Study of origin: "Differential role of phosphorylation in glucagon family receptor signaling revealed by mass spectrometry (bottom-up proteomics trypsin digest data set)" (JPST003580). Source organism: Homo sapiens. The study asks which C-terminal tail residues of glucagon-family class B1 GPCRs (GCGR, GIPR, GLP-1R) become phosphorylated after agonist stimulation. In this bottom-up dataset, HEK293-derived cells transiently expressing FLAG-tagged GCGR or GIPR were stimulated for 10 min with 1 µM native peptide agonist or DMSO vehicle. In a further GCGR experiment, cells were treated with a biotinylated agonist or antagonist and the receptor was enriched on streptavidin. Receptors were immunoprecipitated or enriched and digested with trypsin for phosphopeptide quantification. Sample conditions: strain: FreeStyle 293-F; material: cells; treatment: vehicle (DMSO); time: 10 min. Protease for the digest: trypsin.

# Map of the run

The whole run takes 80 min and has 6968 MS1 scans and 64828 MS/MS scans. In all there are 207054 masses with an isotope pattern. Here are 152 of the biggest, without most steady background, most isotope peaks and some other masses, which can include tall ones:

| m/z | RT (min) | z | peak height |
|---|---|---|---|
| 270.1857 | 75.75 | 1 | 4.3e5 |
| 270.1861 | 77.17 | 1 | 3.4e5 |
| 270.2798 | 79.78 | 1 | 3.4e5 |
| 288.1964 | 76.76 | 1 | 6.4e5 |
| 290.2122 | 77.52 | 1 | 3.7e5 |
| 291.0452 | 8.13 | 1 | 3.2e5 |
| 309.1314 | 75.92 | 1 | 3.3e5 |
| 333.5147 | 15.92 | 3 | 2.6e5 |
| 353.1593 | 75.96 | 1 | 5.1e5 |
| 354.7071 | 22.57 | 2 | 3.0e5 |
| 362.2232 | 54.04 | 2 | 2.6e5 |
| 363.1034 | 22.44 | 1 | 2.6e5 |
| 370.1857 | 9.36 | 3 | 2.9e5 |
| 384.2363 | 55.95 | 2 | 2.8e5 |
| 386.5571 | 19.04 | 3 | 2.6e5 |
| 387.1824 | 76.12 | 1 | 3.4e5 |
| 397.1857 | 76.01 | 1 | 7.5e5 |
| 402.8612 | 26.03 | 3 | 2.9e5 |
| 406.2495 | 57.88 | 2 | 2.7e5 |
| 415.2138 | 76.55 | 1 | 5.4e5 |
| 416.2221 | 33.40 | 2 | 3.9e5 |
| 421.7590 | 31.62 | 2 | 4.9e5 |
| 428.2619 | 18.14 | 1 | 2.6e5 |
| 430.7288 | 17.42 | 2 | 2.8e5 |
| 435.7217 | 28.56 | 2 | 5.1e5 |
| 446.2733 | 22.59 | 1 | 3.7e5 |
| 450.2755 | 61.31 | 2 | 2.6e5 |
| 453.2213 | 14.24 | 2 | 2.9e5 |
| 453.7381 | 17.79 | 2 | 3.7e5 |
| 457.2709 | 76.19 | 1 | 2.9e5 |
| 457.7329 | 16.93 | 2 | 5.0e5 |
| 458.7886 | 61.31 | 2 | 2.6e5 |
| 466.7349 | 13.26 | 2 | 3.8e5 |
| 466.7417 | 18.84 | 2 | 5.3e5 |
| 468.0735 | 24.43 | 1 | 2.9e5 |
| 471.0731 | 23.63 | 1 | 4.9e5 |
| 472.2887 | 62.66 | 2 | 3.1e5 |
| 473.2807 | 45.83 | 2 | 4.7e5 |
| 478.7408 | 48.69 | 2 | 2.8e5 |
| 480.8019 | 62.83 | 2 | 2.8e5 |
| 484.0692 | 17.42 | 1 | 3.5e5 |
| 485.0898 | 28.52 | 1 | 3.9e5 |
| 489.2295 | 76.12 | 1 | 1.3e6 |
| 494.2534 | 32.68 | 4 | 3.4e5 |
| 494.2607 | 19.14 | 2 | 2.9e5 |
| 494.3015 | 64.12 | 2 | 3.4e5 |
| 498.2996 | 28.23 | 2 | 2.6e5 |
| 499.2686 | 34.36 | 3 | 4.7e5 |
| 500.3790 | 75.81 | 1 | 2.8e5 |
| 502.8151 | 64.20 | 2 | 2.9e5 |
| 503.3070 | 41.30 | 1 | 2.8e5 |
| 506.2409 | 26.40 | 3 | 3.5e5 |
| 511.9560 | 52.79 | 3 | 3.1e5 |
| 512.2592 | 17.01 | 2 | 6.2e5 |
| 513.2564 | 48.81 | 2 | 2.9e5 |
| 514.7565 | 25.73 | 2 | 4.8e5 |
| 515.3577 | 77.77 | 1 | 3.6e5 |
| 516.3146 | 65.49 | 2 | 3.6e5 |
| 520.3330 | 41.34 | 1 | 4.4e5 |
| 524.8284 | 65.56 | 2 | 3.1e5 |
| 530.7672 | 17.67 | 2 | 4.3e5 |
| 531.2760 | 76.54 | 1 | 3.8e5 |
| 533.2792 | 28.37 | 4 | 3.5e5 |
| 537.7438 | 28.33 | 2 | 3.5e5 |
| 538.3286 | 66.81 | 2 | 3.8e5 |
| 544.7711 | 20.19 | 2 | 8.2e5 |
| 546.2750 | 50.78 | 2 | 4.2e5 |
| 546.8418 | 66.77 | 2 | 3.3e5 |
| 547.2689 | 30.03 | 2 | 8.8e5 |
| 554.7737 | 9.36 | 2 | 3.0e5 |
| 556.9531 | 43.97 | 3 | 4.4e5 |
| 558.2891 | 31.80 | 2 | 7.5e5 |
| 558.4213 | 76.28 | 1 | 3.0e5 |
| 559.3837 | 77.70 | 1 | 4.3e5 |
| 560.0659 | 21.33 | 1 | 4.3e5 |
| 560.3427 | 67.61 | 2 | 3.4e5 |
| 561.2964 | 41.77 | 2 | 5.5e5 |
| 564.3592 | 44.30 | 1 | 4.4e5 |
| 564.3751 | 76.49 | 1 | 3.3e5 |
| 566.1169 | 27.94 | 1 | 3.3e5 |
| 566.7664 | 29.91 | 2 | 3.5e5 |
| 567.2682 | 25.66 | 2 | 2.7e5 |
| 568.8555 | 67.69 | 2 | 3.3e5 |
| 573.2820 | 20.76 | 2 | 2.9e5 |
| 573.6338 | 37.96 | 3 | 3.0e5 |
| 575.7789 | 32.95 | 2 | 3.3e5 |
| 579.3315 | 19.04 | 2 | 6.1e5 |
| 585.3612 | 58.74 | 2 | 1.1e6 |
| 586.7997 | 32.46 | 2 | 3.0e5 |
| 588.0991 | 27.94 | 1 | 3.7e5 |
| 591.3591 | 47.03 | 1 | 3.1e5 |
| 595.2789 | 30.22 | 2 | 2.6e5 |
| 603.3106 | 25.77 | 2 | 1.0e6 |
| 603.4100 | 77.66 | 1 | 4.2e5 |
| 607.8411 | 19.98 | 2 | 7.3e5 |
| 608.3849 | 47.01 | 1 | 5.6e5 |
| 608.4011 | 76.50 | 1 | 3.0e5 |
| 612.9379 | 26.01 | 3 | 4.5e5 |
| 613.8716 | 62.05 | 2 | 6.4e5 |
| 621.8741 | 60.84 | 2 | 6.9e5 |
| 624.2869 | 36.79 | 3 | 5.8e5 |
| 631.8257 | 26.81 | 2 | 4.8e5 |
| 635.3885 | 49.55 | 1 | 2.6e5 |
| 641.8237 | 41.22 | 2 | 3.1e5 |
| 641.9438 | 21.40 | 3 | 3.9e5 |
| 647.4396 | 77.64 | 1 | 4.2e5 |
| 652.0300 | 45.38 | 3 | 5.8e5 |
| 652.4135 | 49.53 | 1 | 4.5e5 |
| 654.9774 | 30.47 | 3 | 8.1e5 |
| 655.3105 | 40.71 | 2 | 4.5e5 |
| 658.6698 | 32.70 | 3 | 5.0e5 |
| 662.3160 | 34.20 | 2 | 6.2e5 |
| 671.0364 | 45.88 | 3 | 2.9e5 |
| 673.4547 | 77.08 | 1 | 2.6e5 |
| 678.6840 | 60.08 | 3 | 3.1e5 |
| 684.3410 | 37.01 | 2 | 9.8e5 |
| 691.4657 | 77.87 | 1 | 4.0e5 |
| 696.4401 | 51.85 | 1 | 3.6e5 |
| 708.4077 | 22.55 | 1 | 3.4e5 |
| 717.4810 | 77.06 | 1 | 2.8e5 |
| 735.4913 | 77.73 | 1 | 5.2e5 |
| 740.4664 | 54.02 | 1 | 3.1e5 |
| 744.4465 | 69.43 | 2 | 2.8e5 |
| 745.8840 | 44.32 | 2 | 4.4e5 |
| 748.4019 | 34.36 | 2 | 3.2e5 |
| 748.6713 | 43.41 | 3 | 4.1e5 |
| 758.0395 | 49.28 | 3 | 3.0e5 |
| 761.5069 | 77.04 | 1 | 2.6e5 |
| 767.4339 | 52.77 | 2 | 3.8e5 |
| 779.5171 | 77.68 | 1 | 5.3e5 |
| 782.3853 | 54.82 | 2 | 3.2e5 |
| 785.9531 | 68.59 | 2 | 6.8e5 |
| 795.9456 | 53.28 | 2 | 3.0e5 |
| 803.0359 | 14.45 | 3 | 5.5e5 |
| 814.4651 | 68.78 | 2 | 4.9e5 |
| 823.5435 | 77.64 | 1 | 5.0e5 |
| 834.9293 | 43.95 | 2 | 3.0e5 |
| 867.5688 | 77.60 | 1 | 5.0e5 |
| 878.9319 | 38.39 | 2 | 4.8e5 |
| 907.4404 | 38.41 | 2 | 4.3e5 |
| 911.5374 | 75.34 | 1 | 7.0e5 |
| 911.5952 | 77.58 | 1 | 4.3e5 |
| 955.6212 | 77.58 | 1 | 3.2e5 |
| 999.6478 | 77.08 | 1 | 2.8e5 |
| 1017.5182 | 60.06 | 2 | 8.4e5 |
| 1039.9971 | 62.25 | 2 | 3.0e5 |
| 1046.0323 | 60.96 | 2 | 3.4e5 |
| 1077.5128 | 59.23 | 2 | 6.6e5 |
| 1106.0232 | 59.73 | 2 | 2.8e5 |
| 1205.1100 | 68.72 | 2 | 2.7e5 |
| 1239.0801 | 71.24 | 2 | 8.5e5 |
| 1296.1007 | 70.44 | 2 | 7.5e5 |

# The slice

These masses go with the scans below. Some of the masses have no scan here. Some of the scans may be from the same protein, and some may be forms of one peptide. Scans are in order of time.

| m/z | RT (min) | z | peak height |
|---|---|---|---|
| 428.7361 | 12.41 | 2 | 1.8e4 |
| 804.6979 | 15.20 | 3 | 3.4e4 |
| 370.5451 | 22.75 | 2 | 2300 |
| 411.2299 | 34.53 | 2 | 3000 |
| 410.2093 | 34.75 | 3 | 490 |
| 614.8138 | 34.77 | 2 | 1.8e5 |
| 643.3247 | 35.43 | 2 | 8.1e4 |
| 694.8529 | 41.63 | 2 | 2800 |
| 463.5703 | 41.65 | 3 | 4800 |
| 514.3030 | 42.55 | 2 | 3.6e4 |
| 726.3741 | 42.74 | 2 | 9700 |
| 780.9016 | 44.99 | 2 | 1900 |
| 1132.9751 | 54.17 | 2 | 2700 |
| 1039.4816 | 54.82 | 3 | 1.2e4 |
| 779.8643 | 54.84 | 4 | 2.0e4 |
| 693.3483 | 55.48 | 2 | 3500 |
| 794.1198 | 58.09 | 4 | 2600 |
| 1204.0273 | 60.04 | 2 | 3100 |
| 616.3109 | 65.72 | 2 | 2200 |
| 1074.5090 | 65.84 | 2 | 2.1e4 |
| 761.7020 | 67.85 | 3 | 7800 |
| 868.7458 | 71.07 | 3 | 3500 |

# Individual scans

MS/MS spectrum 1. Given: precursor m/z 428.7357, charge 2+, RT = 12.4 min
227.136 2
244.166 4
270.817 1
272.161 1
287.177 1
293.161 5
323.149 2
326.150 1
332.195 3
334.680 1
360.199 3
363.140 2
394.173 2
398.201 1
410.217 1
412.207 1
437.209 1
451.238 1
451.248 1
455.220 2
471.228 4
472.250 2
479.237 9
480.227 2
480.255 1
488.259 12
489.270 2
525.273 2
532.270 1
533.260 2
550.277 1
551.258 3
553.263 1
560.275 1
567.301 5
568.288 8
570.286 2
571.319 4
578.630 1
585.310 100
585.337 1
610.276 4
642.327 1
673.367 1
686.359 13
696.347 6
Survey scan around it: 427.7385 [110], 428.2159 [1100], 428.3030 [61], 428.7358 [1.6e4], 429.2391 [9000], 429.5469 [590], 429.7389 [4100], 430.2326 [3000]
Top hit: [+57.0215]-LTPQGQR
Probability: 85%
Alternative assignments: none found
Source protein: Small ribosomal subunit protein eS19 (RPS19, P39019)
Interpreted peaks:
360.199,y3
488.259,y4
585.310,y5
293.161,y5 2+
686.359,y6
272.161,b2
471.228,y4-NH3
568.288,y5-NH3
334.680,y6-H2O 2+
244.166,a2

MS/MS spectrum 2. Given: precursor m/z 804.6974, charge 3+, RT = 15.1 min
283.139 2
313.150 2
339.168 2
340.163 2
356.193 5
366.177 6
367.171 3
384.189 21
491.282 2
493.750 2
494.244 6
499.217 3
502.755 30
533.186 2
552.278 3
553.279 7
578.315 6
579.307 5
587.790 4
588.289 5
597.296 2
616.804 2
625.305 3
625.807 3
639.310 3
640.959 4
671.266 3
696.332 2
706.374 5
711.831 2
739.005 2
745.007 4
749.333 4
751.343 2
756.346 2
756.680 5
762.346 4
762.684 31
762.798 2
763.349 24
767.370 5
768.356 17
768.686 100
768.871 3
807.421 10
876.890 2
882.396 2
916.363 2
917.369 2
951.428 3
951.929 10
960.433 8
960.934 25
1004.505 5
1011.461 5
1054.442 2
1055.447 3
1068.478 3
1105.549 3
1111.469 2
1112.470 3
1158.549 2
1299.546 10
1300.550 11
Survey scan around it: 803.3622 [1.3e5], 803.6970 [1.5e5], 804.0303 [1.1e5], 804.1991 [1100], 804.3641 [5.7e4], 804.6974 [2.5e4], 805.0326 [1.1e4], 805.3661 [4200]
Top hit: not identified

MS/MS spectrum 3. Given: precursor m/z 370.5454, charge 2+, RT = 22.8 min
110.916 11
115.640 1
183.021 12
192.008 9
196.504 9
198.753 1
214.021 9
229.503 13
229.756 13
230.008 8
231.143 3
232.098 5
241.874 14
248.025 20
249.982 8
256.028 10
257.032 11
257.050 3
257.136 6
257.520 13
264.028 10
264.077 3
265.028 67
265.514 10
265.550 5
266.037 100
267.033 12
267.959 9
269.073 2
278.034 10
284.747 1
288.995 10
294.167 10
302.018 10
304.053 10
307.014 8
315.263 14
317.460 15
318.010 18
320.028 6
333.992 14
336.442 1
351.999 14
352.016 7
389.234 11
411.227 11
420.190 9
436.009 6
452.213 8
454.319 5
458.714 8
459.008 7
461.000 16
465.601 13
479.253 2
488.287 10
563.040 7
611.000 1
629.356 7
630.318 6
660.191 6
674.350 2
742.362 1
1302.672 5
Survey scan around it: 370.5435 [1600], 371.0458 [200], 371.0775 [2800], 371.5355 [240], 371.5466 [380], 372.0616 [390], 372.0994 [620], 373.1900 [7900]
Top hit: no reliable match

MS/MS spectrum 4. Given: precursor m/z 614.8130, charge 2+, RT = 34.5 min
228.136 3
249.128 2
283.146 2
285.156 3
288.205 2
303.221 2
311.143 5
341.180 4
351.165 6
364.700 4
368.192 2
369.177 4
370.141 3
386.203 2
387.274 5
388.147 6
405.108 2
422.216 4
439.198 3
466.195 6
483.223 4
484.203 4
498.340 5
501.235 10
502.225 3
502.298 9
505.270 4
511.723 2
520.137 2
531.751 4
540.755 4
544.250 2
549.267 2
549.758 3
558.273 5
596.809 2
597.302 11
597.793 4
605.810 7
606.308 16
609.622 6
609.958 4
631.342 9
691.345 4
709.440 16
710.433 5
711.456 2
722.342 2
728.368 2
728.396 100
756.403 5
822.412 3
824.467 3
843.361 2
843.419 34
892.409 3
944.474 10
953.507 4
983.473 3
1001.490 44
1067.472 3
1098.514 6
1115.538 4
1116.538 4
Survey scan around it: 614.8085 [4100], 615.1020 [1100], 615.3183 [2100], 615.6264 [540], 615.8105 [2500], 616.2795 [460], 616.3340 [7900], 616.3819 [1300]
Top hit: LNGTDPEDVIR
Probability: 99%
Alternative assignments: none found
Source protein: Myosin regulatory light chain 12A (MYL12A, P19105) (or a close relative)
Interpreted peaks:
288.205,y2
387.274,y3
502.298,y4
631.342,y5
728.396,y6
364.700,y6 2+
843.419,y7
422.216,y7 2+
944.474,y8
1001.490,y9
1115.538,y10
558.273,y10 2+
228.136,b2
285.156,b3
386.203,b4
501.235,b5
983.473,y9-H2O
1098.514,y10-NH3
549.267,y10-H2O 2+
549.758,y10-NH3 2+
368.192,b4-H2O
369.177,b4-NH3
483.223,b5-H2O
484.203,b5-NH3
605.810,p-H2O 2+
606.308,p-NH3 2+
388.147,internal-NGTD
1116.538,y10 iso1

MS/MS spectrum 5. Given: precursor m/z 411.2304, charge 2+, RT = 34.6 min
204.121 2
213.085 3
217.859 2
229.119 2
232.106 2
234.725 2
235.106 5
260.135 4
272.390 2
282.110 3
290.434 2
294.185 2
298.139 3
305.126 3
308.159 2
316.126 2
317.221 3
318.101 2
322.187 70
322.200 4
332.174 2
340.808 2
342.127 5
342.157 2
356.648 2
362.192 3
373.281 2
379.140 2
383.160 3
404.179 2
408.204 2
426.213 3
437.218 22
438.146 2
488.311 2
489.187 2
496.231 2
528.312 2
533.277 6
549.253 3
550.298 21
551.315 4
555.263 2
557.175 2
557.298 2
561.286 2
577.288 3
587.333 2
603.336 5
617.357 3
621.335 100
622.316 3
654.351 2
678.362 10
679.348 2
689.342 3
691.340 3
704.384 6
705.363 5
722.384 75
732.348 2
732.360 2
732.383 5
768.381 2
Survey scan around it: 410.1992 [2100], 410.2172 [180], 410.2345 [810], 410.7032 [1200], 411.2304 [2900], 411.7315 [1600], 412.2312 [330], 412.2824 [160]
Top hit: VTAIDFR
Probability: 99%
Alternative assignments: none found
Source protein: Electrogenic aspartate/glutamate antiporter SLC25A13, mitochondrial (SLC25A13, Q9UJS0)
Interpreted peaks:
322.187,y2
437.218,y3
550.298,y4
621.335,y5
722.384,y6
533.277,y4-NH3
705.363,y6-NH3
229.119,internal-ID

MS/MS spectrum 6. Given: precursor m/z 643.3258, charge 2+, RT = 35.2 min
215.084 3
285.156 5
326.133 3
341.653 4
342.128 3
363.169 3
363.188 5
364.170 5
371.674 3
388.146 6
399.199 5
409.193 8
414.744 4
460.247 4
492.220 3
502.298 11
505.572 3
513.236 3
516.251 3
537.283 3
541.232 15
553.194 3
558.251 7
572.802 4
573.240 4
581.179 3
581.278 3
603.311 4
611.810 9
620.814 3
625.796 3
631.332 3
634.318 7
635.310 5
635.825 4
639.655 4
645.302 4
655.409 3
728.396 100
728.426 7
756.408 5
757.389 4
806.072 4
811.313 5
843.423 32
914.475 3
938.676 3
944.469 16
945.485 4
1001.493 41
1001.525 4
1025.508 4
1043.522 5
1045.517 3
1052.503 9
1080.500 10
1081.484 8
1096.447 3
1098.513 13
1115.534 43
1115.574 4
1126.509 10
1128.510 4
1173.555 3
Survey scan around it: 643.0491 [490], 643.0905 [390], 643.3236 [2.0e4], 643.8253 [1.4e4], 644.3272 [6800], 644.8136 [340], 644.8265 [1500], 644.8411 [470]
Top hit: no reliable match

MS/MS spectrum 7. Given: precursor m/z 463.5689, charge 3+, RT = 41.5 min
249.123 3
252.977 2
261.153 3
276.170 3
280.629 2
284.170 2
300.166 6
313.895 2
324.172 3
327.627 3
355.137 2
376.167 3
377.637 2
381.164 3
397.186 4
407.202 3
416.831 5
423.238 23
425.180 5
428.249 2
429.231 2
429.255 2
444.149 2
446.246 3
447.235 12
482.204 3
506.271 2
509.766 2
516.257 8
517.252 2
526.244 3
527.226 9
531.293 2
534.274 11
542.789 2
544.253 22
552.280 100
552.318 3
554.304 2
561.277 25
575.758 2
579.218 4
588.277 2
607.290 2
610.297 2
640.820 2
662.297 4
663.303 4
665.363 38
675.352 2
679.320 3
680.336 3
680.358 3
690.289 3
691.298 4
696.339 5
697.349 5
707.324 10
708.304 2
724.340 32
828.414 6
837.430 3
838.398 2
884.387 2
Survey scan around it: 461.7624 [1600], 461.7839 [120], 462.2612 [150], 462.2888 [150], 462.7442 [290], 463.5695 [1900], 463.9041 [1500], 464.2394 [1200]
Top hit: KGNFNYIEFTR
Probability: 99%
Alternative assignments: none found
Source protein: Myosin regulatory light chain 12A (MYL12A, P19105) (or a close relative)
Interpreted peaks:
276.170,y2
423.238,y3
552.280,y4
665.363,y5
828.414,y6
300.166,b3
447.235,b4
561.277,b5
724.340,b6
837.430,b7
534.274,y4-H2O
429.231,b4-H2O
544.253,b5-NH3
707.324,b6-NH3
249.123,internal-FT
425.180,internal-FNY

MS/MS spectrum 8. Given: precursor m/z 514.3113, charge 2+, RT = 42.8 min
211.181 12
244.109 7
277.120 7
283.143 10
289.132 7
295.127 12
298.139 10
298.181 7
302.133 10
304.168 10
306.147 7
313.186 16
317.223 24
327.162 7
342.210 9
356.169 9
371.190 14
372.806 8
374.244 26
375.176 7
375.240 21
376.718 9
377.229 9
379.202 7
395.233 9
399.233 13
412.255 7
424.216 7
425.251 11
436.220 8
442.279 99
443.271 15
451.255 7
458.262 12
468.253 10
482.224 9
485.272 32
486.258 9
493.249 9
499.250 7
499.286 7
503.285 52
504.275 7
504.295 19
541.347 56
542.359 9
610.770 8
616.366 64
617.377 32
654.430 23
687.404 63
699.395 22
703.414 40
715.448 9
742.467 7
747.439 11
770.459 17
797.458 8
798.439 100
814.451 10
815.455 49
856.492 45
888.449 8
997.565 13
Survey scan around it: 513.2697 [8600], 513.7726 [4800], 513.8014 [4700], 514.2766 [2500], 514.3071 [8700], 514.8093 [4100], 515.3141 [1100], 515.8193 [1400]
Top hit: VLQALE[+57.0215]GLK
Probability: 65%
Alternative assignments: none found
Source protein: Small ribosomal subunit protein eS19 (RPS19, P39019), if the peptide is right
Interpreted peaks:
317.223,y3
503.285,y4
616.366,y5
687.404,y6
815.455,y7
412.255,b4
485.272,y4-H2O
486.258,y4-NH3
797.458,y7-H2O
798.439,y7-NH3
399.233,y7-H2O 2+
395.233,b4-NH3
313.186,internal-LQA
371.190,internal-ALE[+57.0215]
499.250,internal-QALE[+57.0215]

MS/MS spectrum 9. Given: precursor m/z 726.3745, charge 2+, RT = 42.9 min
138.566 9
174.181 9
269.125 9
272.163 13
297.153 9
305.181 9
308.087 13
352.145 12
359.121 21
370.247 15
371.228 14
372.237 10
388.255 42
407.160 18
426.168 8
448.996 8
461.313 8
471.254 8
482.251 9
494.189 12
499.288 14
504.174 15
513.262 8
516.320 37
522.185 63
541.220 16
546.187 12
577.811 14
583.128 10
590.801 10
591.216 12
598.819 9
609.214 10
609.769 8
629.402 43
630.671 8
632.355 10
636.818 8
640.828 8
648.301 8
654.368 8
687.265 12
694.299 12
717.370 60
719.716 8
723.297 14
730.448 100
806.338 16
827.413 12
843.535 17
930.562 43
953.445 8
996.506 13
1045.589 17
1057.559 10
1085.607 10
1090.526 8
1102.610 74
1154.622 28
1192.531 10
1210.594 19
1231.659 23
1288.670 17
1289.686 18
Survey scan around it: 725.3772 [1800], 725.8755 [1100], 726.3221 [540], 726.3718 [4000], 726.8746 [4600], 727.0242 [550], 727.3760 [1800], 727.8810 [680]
Top hit: YGEGDSLTLQQLK
Probability: 99%
Alternative assignments: none found
Source protein: Metal cation symporter ZIP14 (SLC39A14, Q15043)
Interpreted peaks:
388.255,y3
516.320,y4
629.402,y5
730.448,y6
843.535,y7
930.562,y8
1045.589,y9
1102.610,y10
1231.659,y11
1288.670,y12
407.160,b4
522.185,b5
609.214,b6
1192.531,b11
370.247,y3-H2O
371.228,y3-NH3
499.288,y4-NH3
504.174,b5-H2O
591.216,b6-H2O
494.189,a5
717.370,p-H2O 2+
359.121,internal-GEGD
471.254,internal-TLQQ

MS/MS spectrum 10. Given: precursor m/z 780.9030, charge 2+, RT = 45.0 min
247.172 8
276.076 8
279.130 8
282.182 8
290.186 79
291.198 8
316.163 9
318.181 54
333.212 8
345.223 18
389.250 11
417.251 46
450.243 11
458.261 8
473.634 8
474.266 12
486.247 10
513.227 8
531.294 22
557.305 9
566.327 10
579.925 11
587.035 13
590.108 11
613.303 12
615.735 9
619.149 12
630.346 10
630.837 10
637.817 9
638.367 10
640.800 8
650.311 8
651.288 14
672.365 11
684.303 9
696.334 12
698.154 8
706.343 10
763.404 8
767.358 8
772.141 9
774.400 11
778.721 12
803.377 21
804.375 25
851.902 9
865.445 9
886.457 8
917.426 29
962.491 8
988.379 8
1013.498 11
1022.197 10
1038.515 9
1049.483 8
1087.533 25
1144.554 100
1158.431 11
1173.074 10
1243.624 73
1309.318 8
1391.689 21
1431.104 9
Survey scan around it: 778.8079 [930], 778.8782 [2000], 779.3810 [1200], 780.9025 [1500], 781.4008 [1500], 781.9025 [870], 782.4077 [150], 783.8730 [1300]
Top hit: [+57.0215]-IFVGGLNPEATEEK
Probability: 40%
Alternative assignments: none found
Source protein: a variant or close relative of Heterogeneous nuclear ribonucleoprotein A/B (HNRNPAB, Q99729), if the peptide is right
Interpreted peaks:
803.377,y7
917.426,y8
1087.533,y10
1144.554,y11
1243.624,y12
318.181,b2
417.251,b3
474.266,b4
531.294,b5
1013.498,y9-NH3
613.303,y12-H2O 2+
1038.515,b10-NH3
290.186,a2
389.250,a3

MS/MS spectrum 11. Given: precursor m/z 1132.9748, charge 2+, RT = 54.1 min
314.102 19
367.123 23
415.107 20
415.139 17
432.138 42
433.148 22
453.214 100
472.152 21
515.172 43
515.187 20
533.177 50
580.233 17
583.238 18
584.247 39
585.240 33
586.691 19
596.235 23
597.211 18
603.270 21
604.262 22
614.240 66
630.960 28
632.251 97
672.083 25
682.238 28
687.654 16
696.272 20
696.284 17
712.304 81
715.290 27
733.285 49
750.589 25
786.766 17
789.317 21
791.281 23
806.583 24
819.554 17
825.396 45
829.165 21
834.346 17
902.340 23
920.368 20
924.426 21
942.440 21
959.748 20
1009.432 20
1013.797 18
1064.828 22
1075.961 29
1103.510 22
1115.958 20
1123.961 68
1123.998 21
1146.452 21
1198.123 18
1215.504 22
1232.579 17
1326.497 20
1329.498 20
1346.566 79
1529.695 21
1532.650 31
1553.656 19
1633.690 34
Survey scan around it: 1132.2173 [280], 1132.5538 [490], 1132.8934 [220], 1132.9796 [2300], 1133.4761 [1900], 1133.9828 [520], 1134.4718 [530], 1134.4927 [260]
Top hit: NSDDTVTWDEYNIQMYDR
Probability: 99%
Alternative assignments: none found
Source protein: Reticulocalbin-2 (RCN2, Q14257)
Interpreted peaks:
453.214,y3
584.247,y4
712.304,y5
825.396,y6
1346.566,y10
1532.650,y11
1633.690,y12
1075.961,y17 2+
432.138,b4
533.177,b5
632.251,b6
1326.497,b11
1553.656,b13
415.107,b4-NH3
515.172,b5-H2O
614.240,b6-H2O
715.290,b7-H2O
902.340,b8-NH3
1123.961,p-H2O 2+

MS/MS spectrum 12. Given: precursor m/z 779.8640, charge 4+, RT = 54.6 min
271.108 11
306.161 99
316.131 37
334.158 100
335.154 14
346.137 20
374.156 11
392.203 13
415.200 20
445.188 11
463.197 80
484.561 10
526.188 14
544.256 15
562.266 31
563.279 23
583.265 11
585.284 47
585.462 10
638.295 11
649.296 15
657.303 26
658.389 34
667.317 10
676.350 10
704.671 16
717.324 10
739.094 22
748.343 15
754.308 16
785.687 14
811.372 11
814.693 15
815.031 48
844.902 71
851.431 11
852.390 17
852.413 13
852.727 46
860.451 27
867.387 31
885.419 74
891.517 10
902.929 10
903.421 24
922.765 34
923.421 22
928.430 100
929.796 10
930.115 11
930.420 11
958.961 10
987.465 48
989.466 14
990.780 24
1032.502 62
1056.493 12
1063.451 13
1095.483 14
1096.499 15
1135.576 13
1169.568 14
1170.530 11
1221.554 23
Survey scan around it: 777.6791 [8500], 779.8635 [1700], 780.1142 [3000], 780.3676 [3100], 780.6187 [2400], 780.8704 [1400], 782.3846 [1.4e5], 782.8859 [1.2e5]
Top hit: FWEVISDEHGIDPTGTYHGDSDLQLER
Probability: 99%
Alternative assignments: none found
Source protein: Tubulin beta-4B chain (TUBB4B, P68371) (or a close relative)
Interpreted peaks:
658.389,y5
860.451,y7
1032.502,y9
1169.568,y10
585.284,y10 2+
717.324,y12 2+
844.902,y15 2+
958.961,y17 2+
987.465,y18 2+
785.687,y21 3+
1221.554,y22 2+
814.693,y22 3+
852.390,y23 3+
885.419,y24 3+
928.430,y25 3+
334.158,b2
463.197,b3
562.266,b4
657.303,b11 2+
445.188,b3-H2O
544.256,b4-H2O
306.161,a2
316.131,internal-WE
415.200,internal-WEV
852.727,y23 3+ iso1

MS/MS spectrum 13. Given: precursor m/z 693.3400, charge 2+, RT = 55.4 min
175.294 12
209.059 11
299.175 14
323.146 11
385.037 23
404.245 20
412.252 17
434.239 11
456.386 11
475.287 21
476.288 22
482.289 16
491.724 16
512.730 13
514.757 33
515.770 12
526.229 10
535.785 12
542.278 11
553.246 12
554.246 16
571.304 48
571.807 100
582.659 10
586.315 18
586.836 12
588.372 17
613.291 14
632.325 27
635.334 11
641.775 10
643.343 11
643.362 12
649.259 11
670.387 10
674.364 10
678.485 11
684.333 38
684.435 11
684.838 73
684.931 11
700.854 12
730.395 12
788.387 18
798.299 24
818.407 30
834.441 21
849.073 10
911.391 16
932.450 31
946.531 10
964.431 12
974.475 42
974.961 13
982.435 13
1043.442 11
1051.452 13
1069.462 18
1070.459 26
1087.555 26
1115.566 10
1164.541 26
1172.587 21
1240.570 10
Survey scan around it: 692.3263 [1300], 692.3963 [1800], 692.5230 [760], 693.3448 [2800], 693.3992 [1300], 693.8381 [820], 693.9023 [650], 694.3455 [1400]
Top hit: EDLH[+57.0215]DMLASLGK
Probability: 75%
Alternative assignments: none found
Source protein: Myosin regulatory light chain 12A (MYL12A, P19105) (or a close relative), if the peptide is right
Interpreted peaks:
404.245,y4
475.287,y5
588.372,y6
834.441,y8
514.757,y9 2+
571.304,y10 2+
798.299,b6
911.391,b7
982.435,b8
491.724,b8 2+
1069.462,b9
649.259,b5-H2O
964.431,b8-H2O
1051.452,b9-H2O
526.229,b9-H2O 2+
1164.541,b10-H2O
684.333,p-H2O 2+
684.838,p-NH3 2+

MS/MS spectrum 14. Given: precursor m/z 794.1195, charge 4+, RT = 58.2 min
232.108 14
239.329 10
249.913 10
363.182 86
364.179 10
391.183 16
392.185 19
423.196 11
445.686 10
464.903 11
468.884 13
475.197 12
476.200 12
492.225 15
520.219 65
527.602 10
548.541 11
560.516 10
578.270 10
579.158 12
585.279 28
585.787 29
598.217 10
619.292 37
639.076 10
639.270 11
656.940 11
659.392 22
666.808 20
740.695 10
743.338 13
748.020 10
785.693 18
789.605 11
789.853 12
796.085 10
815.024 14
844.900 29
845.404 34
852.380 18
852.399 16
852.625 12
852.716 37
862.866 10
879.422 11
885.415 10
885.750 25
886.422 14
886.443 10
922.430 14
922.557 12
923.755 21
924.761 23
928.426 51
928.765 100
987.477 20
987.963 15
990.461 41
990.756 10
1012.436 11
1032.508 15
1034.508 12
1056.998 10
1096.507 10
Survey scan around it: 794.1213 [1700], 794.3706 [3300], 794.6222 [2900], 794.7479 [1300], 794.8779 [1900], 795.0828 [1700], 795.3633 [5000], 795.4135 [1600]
Top hit: [+57.0215]-FWEVISDEHGIDPTGTYHGDSDLQLER
Probability: 40%
Alternative assignments: none found
Source protein: Tubulin beta-4B chain (TUBB4B, P68371) (or a close relative), if the peptide is right
Interpreted peaks:
1032.508,y9
585.279,y10 2+
666.808,y11 2+
844.900,y15 2+
987.477,y18 2+
785.693,y21 3+
852.399,y23 3+
885.415,y24 3+
928.426,y25 3+
990.461,y26 3+
391.183,b2
520.219,b3
619.292,b4
743.338,b12 2+
363.182,a2
492.225,a3
789.605,p-H2O 4+
789.853,p-NH3 4+
845.404,y15 2+ iso1
885.750,y24 3+ iso1
928.765,y25 3+ iso1

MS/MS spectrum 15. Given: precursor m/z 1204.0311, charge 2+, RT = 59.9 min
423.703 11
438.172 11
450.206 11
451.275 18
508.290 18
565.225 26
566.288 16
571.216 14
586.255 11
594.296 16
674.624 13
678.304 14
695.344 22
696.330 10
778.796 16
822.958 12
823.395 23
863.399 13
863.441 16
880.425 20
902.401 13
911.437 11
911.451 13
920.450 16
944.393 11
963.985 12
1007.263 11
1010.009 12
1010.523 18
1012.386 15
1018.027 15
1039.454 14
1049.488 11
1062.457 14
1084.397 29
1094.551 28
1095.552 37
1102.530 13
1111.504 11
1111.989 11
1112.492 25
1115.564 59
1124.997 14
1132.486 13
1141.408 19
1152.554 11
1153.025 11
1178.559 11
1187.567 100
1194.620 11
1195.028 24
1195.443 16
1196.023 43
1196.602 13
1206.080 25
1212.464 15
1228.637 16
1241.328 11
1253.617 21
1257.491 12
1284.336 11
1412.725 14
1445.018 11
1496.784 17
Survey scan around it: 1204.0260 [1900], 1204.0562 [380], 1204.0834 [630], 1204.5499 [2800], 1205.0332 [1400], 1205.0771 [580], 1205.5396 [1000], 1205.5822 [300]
Top hit: [+57.0215]-NAFAC[+57.0215]FDEEATGTIQEDYLR
Probability: 20%
Alternative assignments: NAFAC[+57.0215]FDE[+57.0215]EATGTIQEDYLR - 10%; NAFAC[+57.0215]FD[+57.0215]EEATGTIQEDYLR - 5%
Positional isomers that this scan does not fully resolve.
Source protein: Myosin regulatory light chain 12A (MYL12A, P19105) (or a close relative), if the peptide is right
Interpreted peaks (first sequence):
451.275,y3
566.288,y4
695.344,y5
823.395,y6
1094.551,y9
1012.386,b8
1141.408,b9
1212.464,b10
678.304,y5-NH3
1178.559,y10-NH3
1195.443,b10-NH3
1195.028,p-H2O 2+
1095.552,y9 iso1

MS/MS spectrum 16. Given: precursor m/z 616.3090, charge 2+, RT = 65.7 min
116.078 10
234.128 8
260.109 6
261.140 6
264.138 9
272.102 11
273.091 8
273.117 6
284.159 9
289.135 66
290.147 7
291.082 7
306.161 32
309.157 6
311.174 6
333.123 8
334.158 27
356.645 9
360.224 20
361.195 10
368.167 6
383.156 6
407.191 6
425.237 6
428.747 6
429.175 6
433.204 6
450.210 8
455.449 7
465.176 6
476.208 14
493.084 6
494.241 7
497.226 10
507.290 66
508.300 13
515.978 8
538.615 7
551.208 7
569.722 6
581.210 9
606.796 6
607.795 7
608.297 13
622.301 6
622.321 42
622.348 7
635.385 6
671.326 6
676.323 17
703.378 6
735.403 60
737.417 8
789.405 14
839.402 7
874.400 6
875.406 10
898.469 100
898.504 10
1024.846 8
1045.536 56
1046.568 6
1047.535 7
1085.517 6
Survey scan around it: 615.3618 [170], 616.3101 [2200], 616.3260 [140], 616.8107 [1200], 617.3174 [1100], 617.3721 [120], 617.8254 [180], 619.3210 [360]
Top hit: WFYIDFGGVK
Probability: 99%
Alternative assignments: none found
Source protein: Electrogenic aspartate/glutamate antiporter SLC25A13, mitochondrial (SLC25A13, Q9UJS0)
Interpreted peaks:
360.224,y4
507.290,y5
622.321,y6
735.403,y7
898.469,y8
1045.536,y9
334.158,b2
497.226,b3
1085.517,b9
306.161,a2
607.795,p-NH3 2+

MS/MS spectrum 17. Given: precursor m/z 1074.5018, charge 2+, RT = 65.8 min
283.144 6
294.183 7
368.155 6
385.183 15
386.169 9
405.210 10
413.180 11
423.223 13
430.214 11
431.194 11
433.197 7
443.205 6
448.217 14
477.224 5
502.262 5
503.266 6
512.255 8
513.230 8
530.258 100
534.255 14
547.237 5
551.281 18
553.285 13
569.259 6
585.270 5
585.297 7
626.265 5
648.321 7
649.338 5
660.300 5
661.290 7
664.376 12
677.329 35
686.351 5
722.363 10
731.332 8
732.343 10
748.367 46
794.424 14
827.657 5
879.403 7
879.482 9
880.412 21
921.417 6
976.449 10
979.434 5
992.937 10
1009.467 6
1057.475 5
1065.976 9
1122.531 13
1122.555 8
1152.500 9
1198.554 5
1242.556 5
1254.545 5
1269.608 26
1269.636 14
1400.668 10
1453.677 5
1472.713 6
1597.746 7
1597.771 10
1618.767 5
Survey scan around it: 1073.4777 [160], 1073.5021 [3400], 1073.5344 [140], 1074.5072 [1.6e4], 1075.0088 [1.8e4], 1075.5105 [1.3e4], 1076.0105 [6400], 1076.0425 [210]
Top hit: [+57.0215]-ATSNVFAMFDQSQIQEFK
Probability: 70%
Alternative assignments: none found
Source protein: Myosin regulatory light chain 12A (MYL12A, P19105) (or a close relative), if the peptide is right
Interpreted peaks:
294.183,y2
423.223,y3
551.281,y4
664.376,y5
1122.531,y9
1269.608,y10
1400.668,y11
1618.767,y13
431.194,b4
530.258,b5
677.329,b6
748.367,b7
879.403,b8
1597.746,b14
405.210,y3-H2O
534.255,y4-NH3
1453.677,y12-H2O
413.180,b4-H2O
512.255,b5-H2O
513.230,b5-NH3
660.300,b6-NH3
731.332,b7-NH3
1009.467,b9-NH3
502.262,a5
649.338,a6
1065.976,p-NH3 2+

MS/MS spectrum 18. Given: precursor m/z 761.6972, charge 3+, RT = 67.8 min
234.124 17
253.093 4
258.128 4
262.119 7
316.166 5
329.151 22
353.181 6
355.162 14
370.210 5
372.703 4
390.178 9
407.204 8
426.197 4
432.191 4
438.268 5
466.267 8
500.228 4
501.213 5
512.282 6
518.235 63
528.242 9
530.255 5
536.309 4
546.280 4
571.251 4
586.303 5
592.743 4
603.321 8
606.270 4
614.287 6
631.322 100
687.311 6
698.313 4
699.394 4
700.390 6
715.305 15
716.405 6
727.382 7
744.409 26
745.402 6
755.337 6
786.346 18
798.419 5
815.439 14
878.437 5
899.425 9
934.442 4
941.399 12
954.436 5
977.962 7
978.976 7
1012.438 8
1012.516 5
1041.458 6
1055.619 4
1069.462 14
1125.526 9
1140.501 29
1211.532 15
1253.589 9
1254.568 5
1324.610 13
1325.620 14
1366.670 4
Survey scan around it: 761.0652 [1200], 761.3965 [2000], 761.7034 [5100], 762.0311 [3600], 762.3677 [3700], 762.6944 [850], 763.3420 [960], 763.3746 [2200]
Top hit: VGSEIERMGLVMDRM[+31.9898]GSVER
Probability: 20%
Alternative assignments: VGSEIERMGLVM[+31.9898]DRMGSVER - 15%
Positional isomers that this scan does not fully resolve.
Source protein: Heterogeneous nuclear ribonucleoprotein M (HNRNPM, P52272), if the peptide is right
Interpreted peaks (first sequence):
1211.532,y10
606.270,y10 2+
1324.610,y11
586.303,b11 2+
530.255,y5-NH3
355.162,b4-H2O
1325.620,y11 iso1

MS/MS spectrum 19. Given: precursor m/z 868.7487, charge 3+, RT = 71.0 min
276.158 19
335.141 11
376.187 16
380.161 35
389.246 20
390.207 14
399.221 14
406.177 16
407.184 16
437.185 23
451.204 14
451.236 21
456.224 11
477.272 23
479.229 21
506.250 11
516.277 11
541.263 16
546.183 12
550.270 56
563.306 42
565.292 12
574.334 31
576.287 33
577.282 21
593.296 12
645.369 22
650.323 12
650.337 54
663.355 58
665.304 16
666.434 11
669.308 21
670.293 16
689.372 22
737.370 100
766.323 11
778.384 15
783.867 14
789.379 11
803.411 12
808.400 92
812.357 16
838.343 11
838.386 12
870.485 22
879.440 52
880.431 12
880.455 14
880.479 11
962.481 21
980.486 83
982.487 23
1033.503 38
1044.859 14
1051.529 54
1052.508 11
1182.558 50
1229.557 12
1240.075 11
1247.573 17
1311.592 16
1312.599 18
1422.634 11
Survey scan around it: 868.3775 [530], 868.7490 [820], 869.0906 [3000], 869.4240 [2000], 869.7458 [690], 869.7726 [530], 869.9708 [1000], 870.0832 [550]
Top hit: [+57.0215]-QGSSLNLFEDVQITEPEAEPESK
Probability: 20%
Alternative assignments: VDLTQSSVTNASSGNDHLNMEKEK - 15%
Another sequence also explains some of the peaks.
Source protein: Rab11 family-interacting protein 1 (RAB11FIP1, Q6WKZ4), if the peptide is right
Interpreted peaks (first sequence):
1033.503,b9
1247.573,b11
1229.557,b11-H2O

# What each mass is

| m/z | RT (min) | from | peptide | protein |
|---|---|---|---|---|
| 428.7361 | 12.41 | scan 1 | [+57.0215]-LTPQGQR | RPS19 |
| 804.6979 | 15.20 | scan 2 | unknown | - |
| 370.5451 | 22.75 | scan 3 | unknown | - |
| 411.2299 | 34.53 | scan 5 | VTAIDFR | SLC25A13 |
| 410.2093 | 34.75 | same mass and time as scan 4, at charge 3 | LNGTDPEDVIR | MYL12A (or a close relative) |
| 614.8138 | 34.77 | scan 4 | LNGTDPEDVIR | MYL12A (or a close relative) |
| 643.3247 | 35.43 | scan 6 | unknown | - |
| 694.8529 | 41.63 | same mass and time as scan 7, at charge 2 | KGNFNYIEFTR | MYL12A (or a close relative) |
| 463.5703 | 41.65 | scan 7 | KGNFNYIEFTR | MYL12A (or a close relative) |
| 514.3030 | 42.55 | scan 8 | VLQALE[+57.0215]GLK (uncertain) | RPS19, if the peptide is right |
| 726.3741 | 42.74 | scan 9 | YGEGDSLTLQQLK | SLC39A14 |
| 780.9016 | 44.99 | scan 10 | [+57.0215]-IFVGGLNPEATEEK (only a guess) | a variant or close relative of HNRNPAB, if the peptide is right |
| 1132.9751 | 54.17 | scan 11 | NSDDTVTWDEYNIQMYDR | RCN2 |
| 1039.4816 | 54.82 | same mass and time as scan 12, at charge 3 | FWEVISDEHGIDPTGTYHGDSDLQLER | TUBB4B (or a close relative) |
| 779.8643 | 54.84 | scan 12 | FWEVISDEHGIDPTGTYHGDSDLQLER | TUBB4B (or a close relative) |
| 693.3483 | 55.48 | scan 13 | EDLH[+57.0215]DMLASLGK (uncertain) | MYL12A (or a close relative), if the peptide is right |
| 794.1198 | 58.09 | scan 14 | [+57.0215]-FWEVISDEHGIDPTGTYHGDSDLQLER (only a guess) | TUBB4B (or a close relative), if the peptide is right |
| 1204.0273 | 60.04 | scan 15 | [+57.0215]-NAFAC[+57.0215]FDEEATGTIQEDYLR (only a guess) | MYL12A (or a close relative), if the peptide is right |
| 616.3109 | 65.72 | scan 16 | WFYIDFGGVK | SLC25A13 |
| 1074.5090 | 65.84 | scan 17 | [+57.0215]-ATSNVFAMFDQSQIQEFK (uncertain) | MYL12A (or a close relative), if the peptide is right |
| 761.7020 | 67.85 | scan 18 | VGSEIERMGLVMDRM[+31.9898]GSVER (only a guess) | HNRNPM, if the peptide is right |
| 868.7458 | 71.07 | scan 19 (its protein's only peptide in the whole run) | [+57.0215]-QGSSLNLFEDVQITEPEAEPESK (only a guess) | RAB11FIP1, if the peptide is right (rests on one peptide) |

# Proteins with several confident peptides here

- Scans 4 and 7: 2 peptides of Myosin regulatory light chain 12A (MYL12A, P19105). These scans cover residues 93-103 and 150-160 of its 171 residues. Each could also come from a close relative. Scans 13, 15 and 17 may belong here too.
- Scans 5 and 16: 2 peptides of Electrogenic aspartate/glutamate antiporter SLC25A13, mitochondrial (SLC25A13, Q9UJS0). These scans cover residues 178-184 and 606-615 of its 675 residues.